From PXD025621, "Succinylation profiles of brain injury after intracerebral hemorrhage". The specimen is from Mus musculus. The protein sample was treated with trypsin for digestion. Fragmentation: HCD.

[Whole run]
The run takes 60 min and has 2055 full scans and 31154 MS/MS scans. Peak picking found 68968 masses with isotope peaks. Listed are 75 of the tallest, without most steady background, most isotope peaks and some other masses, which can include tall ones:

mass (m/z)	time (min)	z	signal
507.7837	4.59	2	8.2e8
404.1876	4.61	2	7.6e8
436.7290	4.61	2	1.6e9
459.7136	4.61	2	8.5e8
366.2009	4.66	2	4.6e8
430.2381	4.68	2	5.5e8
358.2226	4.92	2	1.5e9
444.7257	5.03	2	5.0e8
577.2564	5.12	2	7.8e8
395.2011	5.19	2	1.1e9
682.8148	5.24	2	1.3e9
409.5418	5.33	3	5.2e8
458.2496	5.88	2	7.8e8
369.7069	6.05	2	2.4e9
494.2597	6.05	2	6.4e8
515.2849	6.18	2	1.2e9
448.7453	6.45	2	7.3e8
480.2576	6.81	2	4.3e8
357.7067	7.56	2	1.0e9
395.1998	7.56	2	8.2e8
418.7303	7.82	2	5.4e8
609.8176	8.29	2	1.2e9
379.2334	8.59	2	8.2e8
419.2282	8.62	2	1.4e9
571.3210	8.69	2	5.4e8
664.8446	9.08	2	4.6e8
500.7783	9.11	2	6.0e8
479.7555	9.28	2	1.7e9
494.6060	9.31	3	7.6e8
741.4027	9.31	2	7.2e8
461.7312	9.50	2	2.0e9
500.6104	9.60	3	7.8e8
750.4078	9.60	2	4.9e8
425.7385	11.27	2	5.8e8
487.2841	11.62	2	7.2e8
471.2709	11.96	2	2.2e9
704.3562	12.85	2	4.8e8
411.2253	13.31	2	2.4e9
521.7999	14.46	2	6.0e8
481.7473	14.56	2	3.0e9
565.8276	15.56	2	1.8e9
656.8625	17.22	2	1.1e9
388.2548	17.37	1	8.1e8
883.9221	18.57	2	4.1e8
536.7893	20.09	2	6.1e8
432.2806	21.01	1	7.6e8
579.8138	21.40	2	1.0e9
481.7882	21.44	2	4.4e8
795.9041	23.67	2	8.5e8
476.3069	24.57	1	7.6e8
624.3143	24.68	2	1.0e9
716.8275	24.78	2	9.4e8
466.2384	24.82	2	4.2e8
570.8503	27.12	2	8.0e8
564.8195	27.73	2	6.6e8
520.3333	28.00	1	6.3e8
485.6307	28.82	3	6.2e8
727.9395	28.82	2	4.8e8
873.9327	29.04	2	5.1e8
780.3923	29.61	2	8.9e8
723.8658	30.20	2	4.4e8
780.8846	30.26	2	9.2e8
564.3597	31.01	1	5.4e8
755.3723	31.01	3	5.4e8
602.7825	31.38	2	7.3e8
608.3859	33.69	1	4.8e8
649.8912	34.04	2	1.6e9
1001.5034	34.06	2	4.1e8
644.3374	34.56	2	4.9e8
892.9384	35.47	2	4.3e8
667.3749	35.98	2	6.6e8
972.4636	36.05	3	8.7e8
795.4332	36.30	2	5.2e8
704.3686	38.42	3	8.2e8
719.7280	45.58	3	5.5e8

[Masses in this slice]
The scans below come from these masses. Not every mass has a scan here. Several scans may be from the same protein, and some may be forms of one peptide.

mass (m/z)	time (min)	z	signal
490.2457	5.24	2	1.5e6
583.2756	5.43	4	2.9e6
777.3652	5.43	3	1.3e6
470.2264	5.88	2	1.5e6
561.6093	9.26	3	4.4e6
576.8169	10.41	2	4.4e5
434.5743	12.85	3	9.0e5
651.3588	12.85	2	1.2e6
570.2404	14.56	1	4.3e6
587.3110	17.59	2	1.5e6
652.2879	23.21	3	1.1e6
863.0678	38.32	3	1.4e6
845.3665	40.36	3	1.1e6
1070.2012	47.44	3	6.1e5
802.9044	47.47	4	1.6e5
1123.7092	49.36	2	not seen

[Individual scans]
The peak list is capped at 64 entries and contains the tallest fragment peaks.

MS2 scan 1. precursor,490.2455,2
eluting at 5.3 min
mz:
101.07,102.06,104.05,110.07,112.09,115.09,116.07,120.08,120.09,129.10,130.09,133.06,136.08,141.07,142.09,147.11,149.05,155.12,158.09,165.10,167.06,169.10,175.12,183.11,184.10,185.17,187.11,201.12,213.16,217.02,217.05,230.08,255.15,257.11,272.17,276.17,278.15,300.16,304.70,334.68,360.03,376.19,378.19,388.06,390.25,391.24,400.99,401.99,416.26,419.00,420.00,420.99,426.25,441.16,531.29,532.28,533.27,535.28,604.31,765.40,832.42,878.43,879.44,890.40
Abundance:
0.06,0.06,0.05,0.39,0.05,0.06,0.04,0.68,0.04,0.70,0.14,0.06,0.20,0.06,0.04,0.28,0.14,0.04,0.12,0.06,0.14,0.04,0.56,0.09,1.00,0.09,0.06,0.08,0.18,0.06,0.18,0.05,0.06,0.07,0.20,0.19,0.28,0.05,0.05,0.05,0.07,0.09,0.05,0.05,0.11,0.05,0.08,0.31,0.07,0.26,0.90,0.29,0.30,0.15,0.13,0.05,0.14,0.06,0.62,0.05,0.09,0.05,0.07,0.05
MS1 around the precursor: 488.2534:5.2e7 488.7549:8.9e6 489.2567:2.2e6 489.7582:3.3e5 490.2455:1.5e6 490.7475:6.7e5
Putative peptide: FK(succ)AQETR, 0.85
Peak assignments:
imm(F): 120.08
y5: 604.31
y1: 175.12
y2: 276.17
y4: 533.27
y1-NH3: 158.09
b2: 376.19
y6: 832.42
imm(E): 102.06
imm(Q): 101.07
imm(R-NH3): 112.09

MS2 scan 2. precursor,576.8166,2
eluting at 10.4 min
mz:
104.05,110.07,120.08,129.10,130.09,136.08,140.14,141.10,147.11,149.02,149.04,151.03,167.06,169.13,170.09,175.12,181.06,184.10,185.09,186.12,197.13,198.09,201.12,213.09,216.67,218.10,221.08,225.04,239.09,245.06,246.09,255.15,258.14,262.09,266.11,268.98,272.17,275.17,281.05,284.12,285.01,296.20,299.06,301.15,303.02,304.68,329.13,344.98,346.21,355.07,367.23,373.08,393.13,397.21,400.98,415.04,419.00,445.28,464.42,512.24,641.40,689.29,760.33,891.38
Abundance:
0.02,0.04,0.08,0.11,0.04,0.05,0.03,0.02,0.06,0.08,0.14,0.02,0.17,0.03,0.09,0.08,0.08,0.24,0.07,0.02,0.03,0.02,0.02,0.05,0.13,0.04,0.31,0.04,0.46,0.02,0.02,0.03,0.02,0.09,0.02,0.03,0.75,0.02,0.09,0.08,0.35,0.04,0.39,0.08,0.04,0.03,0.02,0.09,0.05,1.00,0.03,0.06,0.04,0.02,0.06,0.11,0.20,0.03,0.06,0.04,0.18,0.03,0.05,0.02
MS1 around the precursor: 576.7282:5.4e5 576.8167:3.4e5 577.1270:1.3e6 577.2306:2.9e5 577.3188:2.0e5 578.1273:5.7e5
Putative peptide: DPAK(succ)PVVAQK, 0.90
Peak assignments:
y6: 641.40
y1-H2O: 129.10
b3: 284.12
a2: 185.09
y1: 147.11
y3: 346.21
b2: 213.09
y1-NH3: 130.09
b4: 512.24
y4: 445.28
y2: 275.17
y2-NH3: 258.14
b3-H2O: 266.11

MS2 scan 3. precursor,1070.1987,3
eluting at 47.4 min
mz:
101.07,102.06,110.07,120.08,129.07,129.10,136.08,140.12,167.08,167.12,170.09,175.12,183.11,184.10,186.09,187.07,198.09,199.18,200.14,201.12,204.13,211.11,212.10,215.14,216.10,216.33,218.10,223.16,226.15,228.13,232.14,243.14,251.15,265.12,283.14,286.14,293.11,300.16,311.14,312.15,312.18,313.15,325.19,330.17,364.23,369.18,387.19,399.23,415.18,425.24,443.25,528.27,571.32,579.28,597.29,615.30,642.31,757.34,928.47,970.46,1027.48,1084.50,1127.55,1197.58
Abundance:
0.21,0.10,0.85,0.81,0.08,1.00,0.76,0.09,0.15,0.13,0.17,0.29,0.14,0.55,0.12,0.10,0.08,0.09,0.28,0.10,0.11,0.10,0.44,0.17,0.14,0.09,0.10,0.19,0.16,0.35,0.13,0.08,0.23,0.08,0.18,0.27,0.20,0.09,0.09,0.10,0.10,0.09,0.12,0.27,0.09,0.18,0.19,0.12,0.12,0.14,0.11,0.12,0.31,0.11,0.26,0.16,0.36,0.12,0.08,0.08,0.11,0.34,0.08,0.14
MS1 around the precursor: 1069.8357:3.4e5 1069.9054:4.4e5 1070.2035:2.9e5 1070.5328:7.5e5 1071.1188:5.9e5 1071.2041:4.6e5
Putative peptide: GDITK(succ)LEVDAIVNAANSSLLGGGGVDGC(cam)IHR, 0.90
Peak assignments:
imm(H): 110.07
y5: 642.31
int. LGG: 228.13
y11: 1084.50
y1: 175.12
int. DIT: 330.17
b3: 286.14
b5-H2O: 597.29
b4: 387.19
b4-H2O: 369.18
b5: 615.30
y12: 1197.58
int. VDAI: 399.23
y6: 757.34
int. EVDA: 415.18
y10: 1027.48
int. ITK(succ): 443.25
y2: 312.18
imm(E): 102.06
int. DAI: 300.16
y5-NH3²⁺: 313.15
y9: 970.46

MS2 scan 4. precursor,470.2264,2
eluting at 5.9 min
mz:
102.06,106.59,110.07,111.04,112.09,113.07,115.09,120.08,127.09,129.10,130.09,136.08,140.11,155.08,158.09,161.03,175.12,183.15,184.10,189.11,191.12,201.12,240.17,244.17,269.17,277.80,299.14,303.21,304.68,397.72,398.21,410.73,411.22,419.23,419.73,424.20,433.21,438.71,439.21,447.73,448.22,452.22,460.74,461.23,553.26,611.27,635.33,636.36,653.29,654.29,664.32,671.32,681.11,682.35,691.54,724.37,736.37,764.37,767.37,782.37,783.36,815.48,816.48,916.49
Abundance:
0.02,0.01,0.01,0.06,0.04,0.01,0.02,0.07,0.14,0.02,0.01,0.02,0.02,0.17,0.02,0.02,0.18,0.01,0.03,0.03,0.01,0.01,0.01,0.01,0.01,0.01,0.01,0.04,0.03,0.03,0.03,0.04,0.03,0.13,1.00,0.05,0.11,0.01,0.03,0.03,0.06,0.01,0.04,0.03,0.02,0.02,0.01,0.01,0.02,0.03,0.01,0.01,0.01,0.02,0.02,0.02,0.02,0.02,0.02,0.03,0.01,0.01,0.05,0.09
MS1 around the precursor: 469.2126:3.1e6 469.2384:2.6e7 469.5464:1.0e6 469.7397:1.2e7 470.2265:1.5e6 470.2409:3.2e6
Putative peptide: unassigned

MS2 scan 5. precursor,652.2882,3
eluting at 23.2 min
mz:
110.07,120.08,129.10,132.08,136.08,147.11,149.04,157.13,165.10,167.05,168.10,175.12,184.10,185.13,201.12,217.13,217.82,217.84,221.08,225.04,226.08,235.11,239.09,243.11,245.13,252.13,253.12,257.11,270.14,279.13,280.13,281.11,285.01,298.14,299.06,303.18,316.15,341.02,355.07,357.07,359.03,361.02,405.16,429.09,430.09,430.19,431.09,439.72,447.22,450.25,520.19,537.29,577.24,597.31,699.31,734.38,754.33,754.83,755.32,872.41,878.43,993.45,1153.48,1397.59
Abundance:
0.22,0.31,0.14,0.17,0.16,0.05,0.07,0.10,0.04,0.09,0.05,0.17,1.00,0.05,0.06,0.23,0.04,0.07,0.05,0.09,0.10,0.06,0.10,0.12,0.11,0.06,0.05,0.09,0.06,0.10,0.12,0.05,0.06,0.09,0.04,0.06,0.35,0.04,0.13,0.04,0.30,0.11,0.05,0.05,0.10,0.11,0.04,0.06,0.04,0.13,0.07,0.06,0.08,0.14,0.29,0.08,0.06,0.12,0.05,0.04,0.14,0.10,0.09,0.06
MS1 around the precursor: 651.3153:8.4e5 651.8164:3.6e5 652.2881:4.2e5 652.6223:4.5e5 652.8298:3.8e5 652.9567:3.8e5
Putative peptide: SK(succ)NQPFC(cam)DGSHFFQR, 0.99
Peak assignments:
b2: 316.15
imm(F): 120.08
y11²⁺: 699.31
imm(H): 110.07
y1: 175.12
y7: 878.43
y4: 597.31
y3: 450.25
y12-NH3²⁺: 754.83
b3: 430.19
y8: 993.45
y9: 1153.48
b2-H2O: 298.14
y9²⁺: 577.24
y5: 734.38
int. PFC(cam)D: 520.19
y2: 303.18
y12-H2O²⁺: 754.33
y11: 1397.59
y7²⁺: 439.72
int. PFC(cam): 405.16

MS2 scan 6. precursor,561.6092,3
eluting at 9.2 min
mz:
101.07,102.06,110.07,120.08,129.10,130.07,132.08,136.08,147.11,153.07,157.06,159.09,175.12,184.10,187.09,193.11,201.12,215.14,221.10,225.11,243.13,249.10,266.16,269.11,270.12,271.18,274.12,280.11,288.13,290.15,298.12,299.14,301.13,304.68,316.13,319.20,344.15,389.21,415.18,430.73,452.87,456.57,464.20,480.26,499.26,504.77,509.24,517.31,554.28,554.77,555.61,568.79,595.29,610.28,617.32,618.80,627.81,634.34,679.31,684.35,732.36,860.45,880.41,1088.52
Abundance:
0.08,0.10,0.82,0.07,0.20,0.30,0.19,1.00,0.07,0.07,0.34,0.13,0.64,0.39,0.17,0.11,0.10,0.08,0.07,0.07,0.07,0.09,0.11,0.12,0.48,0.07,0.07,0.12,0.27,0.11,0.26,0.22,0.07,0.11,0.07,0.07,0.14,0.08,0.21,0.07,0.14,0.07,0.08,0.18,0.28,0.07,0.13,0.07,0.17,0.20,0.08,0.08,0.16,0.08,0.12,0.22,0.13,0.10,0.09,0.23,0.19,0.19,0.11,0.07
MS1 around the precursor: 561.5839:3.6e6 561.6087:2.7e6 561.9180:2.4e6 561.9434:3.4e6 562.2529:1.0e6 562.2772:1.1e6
Putative peptide: EWLEQHKDK(succ)VDR, 0.95
Peak assignments:
imm(H): 110.07
y1: 175.12
y7²⁺: 499.26
a2: 288.13
b2-H2O: 298.12
y10²⁺: 684.35
y9-H2O²⁺: 618.80
y8-NH3²⁺: 554.77
y6: 860.45
y5: 732.36
y8-H2O²⁺: 554.28
y9²⁺: 627.81
int. QHKD: 509.24
imm(W): 159.09
y4: 617.32
y2: 290.15
a1: 102.06
parent-H2O³⁺: 555.61
imm(Q): 101.07
y3: 389.21
y10³⁺: 456.57
b2: 316.13
y6²⁺: 430.73

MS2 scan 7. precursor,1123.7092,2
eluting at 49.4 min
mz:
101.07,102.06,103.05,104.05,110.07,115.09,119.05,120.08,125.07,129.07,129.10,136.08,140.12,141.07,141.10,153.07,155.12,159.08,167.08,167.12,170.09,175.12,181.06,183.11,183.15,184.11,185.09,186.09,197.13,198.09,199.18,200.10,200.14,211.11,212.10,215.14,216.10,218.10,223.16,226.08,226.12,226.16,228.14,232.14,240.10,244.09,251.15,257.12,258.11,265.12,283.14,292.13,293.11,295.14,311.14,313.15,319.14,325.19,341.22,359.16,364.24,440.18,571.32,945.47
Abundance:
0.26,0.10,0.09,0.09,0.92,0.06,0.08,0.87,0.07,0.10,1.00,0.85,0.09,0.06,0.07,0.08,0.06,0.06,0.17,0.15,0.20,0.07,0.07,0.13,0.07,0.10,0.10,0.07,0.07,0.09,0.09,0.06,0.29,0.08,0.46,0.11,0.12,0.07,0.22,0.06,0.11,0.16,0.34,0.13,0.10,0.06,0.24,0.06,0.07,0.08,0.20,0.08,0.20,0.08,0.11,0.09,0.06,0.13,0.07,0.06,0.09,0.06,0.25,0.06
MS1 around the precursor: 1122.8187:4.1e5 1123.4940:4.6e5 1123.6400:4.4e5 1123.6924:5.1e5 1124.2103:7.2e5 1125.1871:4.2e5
Putative peptide: unassigned

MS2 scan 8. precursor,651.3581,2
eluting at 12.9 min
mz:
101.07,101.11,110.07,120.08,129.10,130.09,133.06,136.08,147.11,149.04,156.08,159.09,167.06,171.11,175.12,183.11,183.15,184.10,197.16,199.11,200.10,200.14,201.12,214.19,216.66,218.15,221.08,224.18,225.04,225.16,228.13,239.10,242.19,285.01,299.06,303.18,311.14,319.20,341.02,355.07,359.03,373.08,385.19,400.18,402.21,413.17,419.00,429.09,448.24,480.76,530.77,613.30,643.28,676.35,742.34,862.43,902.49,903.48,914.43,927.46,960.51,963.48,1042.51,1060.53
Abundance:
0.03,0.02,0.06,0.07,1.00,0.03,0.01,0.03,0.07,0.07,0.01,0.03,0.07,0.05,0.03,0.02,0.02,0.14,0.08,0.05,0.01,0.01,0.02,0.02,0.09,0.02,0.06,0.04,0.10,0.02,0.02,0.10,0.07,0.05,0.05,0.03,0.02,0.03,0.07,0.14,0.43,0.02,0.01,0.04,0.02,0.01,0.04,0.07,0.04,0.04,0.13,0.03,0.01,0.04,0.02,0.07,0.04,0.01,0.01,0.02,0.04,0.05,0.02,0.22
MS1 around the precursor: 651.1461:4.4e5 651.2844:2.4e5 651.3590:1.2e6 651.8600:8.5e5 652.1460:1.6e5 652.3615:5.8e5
Putative peptide: KIPTWK(succ)ETAK, 0.99
Peak assignments:
y1-H2O: 129.10
y8: 1060.53
y8²⁺: 530.77
y1: 147.11
y6: 862.43
b2: 242.19
y7: 963.48
b2-H2O: 224.18
y5: 676.35
y4: 448.24
y1-NH3: 130.09
int. PTWK(succ): 613.30
imm(W): 159.09
y3: 319.20
int. PTWK(succ)E: 742.34
y2-NH3: 201.12
a2: 214.19
a1: 101.11
y2: 218.15
y8-H2O: 1042.51
b2-NH3: 225.16
y2-H2O: 200.14
int. PTW: 385.19

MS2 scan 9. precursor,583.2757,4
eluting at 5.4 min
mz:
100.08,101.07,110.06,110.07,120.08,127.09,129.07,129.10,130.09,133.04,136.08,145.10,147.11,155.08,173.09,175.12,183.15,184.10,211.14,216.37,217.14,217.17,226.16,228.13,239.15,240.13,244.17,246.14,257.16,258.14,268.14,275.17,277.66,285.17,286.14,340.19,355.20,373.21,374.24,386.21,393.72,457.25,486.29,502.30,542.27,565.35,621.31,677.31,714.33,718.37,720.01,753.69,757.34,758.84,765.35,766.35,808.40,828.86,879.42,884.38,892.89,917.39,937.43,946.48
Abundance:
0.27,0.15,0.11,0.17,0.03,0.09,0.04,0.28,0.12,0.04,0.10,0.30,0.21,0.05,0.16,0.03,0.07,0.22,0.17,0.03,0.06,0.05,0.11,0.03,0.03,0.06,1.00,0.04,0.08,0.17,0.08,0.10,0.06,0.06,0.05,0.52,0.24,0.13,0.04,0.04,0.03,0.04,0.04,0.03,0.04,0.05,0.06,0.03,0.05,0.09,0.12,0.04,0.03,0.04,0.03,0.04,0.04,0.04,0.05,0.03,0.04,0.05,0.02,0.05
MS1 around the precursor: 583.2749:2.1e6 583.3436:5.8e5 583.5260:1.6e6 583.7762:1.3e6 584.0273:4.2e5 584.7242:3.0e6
Putative peptide: ATQRPPYC(cam)DGTHK(succ)SEQVQK, 0.99
Peak assignments:
a2: 145.10
y1-H2O: 129.10
y1: 147.11
y2-NH3: 258.14
imm(H): 110.07
b2: 173.09
imm(Q): 101.07
y1-NH3: 130.09
y17³⁺: 720.01
y2: 275.17
imm(Y): 136.08
y6: 718.37
y2-H2O: 257.16
b5²⁺: 277.66
y10²⁺: 621.31
y7: 946.48
b2-H2O: 155.08
y8²⁺: 542.27
y12²⁺: 758.84
y18³⁺: 753.69
y3: 374.24
int. TQR: 386.21
imm(C(cam)): 133.04
b4: 457.25
y16³⁺: 677.31
y4: 502.30

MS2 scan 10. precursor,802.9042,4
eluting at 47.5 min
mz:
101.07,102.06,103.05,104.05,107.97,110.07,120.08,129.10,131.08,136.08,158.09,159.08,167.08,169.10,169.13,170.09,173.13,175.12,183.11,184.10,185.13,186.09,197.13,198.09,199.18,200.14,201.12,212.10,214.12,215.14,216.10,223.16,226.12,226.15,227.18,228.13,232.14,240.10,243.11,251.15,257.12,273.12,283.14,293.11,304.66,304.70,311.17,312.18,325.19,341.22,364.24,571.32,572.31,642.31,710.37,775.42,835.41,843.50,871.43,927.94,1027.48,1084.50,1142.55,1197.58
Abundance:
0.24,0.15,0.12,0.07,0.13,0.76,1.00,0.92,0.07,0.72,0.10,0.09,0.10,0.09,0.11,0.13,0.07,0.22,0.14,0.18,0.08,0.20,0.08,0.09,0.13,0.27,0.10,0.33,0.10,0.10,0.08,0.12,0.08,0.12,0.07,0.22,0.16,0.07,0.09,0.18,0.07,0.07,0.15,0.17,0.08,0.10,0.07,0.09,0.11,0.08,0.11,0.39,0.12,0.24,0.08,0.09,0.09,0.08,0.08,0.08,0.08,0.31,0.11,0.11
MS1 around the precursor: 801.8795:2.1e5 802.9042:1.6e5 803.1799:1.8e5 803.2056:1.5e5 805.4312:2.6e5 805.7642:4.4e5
The same neutral mass as scan 3, in a different charge state and at about the same time. Recurring here: scan 3's y1, y2, y5, y10, y11 and y12.
Putative peptide: GDITK(succ)LEVDAIVNAANSSLLGGGGVDGC(cam)IHR, 0.90
Peak assignments:
imm(H): 110.07
y11: 1084.50
y5: 642.31
int. LGG: 228.13
y1: 175.12
imm(E): 102.06
y12: 1197.58
b10: 1142.55
y1-NH3: 158.09
int. GGV: 214.12
y17²⁺: 835.41
y2: 312.18
y19²⁺: 927.94
int. LLGG: 341.22
b6-H2O: 710.37
y10: 1027.48
int. ANS: 273.12
int. NAA: 257.12

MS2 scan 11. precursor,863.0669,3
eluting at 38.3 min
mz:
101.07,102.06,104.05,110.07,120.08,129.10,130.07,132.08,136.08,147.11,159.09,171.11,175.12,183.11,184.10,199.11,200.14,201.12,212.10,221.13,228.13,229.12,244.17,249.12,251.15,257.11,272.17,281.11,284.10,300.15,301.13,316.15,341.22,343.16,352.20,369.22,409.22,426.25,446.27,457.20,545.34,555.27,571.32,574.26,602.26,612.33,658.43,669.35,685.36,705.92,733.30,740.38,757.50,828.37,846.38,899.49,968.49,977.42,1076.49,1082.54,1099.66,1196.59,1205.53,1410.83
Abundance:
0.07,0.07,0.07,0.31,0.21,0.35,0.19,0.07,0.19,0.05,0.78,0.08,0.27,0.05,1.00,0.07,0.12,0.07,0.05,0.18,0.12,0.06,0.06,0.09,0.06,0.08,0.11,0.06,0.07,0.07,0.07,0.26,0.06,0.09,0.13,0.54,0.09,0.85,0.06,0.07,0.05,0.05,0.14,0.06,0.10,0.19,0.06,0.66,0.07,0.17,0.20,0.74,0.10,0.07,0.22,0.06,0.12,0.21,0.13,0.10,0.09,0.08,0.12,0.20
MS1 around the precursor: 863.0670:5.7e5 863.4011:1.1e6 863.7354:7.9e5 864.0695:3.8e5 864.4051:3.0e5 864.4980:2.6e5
Putative peptide: TFTDHMLMVEWNNK(succ)AGWGPPR, 0.99
Peak assignments:
y4: 426.25
imm(W): 159.09
y7: 740.38
y6: 669.35
y3: 369.22
imm(H): 110.07
y1: 175.12
b7: 846.38
imm(F): 120.08
b8: 977.42
b6: 733.30
y5: 612.33
a2: 221.13
y3-NH3: 352.20
b9: 1076.49
b10: 1205.53
y8: 968.49
y2: 272.17
b5: 602.26
y9: 1082.54
y4-NH3: 409.22
b2: 249.12
int. NK(succ): 343.16
y10: 1196.59
b7-H2O: 828.37
imm(E): 102.06
int. VE-CO: 201.12
imm(M): 104.05
int. WN: 301.13
int. NNK(succ): 457.20
int. K(succ)A: 300.15
int. VE: 229.12
a5: 574.26

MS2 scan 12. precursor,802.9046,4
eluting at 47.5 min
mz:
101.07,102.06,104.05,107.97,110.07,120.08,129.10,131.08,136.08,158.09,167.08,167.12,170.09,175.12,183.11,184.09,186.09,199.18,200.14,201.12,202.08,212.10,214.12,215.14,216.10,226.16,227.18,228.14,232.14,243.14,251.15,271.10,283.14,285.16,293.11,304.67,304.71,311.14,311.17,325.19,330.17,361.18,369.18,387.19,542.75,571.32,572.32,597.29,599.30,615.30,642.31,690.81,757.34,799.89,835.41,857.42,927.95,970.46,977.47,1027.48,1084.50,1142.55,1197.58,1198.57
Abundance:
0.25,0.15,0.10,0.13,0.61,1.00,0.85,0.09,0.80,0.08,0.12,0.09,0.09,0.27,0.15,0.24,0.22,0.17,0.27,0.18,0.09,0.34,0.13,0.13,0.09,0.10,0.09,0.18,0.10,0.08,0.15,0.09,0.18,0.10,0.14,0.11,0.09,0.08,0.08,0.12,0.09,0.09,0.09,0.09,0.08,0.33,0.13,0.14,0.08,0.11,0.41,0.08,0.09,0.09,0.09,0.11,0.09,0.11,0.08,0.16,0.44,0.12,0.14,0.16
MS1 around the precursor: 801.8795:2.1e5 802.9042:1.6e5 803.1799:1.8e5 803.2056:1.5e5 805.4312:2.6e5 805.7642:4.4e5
Same precursor as scan 10 and at about the same time. The peaks in common include that scan's b10, y1, y5, y10, y11, y12, y17²⁺ and y19²⁺.
Putative peptide: GDITK(succ)LEVDAIVNAANSSLLGGGGVDGC(cam)IHR, 0.99
Peak assignments:
imm(H): 110.07
y11: 1084.50
y5: 642.31
y1: 175.12
int. LGG: 228.14
y10: 1027.48
y12 isotope: 1198.57
imm(E): 102.06
y12: 1197.58
b5-H2O: 597.29
int. GGV: 214.12
b10: 1142.55
b7: 857.42
b5: 615.30
y9: 970.46
int. VNA: 285.16
y19²⁺: 927.95
int. DIT: 330.17
y6: 757.34
b4-H2O: 369.18
y17²⁺: 835.41
y16²⁺: 799.89
b4: 387.19
y12²⁺: 599.30
y1-NH3: 158.09
y20²⁺: 977.47
y11²⁺: 542.75

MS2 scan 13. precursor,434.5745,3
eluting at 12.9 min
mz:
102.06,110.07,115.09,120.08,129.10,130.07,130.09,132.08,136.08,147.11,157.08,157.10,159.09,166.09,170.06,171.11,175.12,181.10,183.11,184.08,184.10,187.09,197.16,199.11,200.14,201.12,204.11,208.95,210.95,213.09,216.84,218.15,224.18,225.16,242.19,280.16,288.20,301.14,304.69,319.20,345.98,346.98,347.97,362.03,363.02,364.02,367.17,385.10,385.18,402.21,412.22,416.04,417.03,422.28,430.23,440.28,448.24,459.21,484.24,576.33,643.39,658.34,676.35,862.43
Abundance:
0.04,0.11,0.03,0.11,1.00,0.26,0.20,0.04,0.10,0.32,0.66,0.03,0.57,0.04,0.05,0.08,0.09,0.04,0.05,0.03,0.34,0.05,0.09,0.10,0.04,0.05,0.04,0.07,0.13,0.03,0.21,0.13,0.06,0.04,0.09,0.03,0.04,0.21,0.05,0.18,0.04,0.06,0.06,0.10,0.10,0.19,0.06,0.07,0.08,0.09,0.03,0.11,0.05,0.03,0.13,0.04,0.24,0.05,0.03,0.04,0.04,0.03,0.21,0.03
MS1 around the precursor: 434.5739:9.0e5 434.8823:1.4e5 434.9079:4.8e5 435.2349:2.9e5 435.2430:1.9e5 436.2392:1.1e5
The same neutral mass as scan 8, at another charge and at about the same time. Recurring here: scan 8's b2, y1, y2, y3, y4, y5 and y6.
Putative peptide: KIPTWK(succ)ETAK, 0.99
Peak assignments:
y1-H2O: 129.10
imm(W): 159.09
y1: 147.11
y4: 448.24
y5: 676.35
y1-NH3: 130.09
y3: 319.20
y4-H2O: 430.23
y2: 218.15
b2: 242.19
int. PTW: 385.18
b2-H2O: 224.18
int. PTW-H2O: 367.17
y2-NH3: 201.12
int. K(succ)ET: 459.21
b2-NH3: 225.16
imm(E): 102.06
b4: 440.28
y2-H2O: 200.14
b4-H2O: 422.28
y5-H2O: 658.34
y6: 862.43

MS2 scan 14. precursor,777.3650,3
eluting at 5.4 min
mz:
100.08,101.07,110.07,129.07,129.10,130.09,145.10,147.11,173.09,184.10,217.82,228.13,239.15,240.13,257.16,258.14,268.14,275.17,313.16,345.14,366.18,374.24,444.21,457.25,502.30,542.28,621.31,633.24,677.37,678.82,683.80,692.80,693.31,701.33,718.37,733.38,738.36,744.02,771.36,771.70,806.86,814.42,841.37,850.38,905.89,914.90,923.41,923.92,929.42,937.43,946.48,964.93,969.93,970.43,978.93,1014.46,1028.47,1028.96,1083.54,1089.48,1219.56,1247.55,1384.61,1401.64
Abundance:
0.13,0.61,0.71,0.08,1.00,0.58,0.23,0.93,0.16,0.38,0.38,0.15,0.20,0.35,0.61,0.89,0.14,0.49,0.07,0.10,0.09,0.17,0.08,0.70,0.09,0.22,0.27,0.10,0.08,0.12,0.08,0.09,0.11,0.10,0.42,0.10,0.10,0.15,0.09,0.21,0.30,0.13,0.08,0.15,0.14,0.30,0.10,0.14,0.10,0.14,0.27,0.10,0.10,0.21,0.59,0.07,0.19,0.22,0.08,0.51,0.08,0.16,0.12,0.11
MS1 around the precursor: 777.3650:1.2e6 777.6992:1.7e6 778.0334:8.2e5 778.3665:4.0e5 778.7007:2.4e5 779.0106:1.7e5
The same neutral mass as scan 9, in a different charge state and at about the same time. The peaks in common include scan 9's y1, y2, y3, y4, y6, y7, y8²⁺ and y10²⁺.
Putative peptide: ATQRPPYC(cam)DGTHK(succ)SEQVQK, 0.99
Peak assignments:
y1-H2O: 129.10
y1: 147.11
y2-NH3: 258.14
imm(H): 110.07
b4: 457.25
imm(Q): 101.07
y2-H2O: 257.16
b16²⁺: 978.93
y1-NH3: 130.09
b9: 1089.48
y2: 275.17
y6: 718.37
b13²⁺: 806.86
b15²⁺: 914.90
y7: 946.48
y10²⁺: 621.31
a2: 145.10
y8²⁺: 542.28
b16-NH3²⁺: 970.43
parent-NH3³⁺: 771.70
b17²⁺: 1028.47
y3: 374.24
b11: 1247.55
b2: 173.09
b14²⁺: 850.38
int. QV: 228.13
y15²⁺: 937.43
b15-H2O²⁺: 905.89
b7: 814.42
y11²⁺: 678.82
b12: 1384.61
int. PPYC(cam)D: 633.24
b16-H2O²⁺: 969.93
int. SEQ: 345.14
y4: 502.30
parent-H2O³⁺: 771.36
int. HK(succ): 366.18
b12²⁺: 692.80
y8: 1083.54
a11: 1219.56
b14-H2O²⁺: 841.37
int. SEQV: 444.21
b12-H2O²⁺: 683.80

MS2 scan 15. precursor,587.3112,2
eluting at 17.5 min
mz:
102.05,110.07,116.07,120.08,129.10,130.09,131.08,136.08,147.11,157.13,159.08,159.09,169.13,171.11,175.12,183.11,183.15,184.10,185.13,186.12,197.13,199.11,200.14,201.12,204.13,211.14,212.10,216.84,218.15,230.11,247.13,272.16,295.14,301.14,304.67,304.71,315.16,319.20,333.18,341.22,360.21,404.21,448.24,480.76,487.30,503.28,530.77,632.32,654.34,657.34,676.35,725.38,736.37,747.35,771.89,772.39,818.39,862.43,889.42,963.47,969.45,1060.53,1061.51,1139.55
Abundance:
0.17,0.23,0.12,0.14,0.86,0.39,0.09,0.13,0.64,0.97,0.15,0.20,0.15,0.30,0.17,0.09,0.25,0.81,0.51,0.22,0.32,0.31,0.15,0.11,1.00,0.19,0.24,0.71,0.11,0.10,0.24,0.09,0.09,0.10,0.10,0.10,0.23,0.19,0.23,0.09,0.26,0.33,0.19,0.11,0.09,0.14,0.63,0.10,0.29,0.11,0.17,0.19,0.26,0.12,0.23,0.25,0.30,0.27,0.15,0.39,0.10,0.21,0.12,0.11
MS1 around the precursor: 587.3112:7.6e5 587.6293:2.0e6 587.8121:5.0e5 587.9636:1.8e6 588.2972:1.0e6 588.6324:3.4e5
Relative to scan 8, the neutral mass is about 128.09 Da lighter. The peaks in common include that scan's y2, y3, y4, y5, y6, y7, y8 and y8²⁺.
Putative peptide: IPTWK(succ)ETAK, 0.99
Peak assignments:
y1-H2O: 129.10
y1: 147.11
y8²⁺: 530.77
y1-NH3: 130.09
y7: 963.47
y6: 862.43
a2: 183.15
y8: 1060.53
imm(W): 159.09
y3: 319.20
b2: 211.14
y4: 448.24
imm(E): 102.05
y5: 676.35
y2-H2O: 200.14
y2: 218.15
y2-NH3: 201.12

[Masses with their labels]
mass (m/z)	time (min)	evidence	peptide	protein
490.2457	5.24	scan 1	FK(succ)AQETR	Cisd3
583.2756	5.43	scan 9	ATQRPPYC(cam)DGTHK(succ)SEQVQK	Cisd3
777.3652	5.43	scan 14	ATQRPPYC(cam)DGTHK(succ)SEQVQK	Cisd3
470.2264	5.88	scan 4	no label	-
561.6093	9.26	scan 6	EWLEQHKDK(succ)VDR	Macrod1
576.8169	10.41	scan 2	DPAK(succ)PVVAQK	Cisd3
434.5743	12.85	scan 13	KIPTWK(succ)ETAK	Macrod1
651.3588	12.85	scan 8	KIPTWK(succ)ETAK	Macrod1
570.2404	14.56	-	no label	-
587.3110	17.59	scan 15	IPTWK(succ)ETAK	Macrod1
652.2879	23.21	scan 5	SK(succ)NQPFC(cam)DGSHFFQR	Cisd3
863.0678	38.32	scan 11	TFTDHMLMVEWNNK(succ)AGWGPPR	Bcat2
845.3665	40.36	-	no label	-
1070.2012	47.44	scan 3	GDITK(succ)LEVDAIVNAANSSLLGGGGVDGC(cam)IHR	Macrod1
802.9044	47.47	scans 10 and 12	GDITK(succ)LEVDAIVNAANSSLLGGGGVDGC(cam)IHR	Macrod1
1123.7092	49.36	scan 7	no label	-

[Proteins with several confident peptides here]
- Scans 1, 2, 5, 9 and 14: 4 peptides of CDGSH iron-sulfur domain-containing protein 3, mitochondrial (Cisd3, B1AR13). These scans cover residues 45-54, 75-89, 97-103 and 112-130 of its 137 residues.
- Scans 3, 6, 8, 10, 12, 13 and 15: 4 peptides of ADP-ribose glycohydrolase MACROD1 (Macrod1, Q922B1). These scans cover residues 122-131, 157-187 and 287-298 of its 323 residues.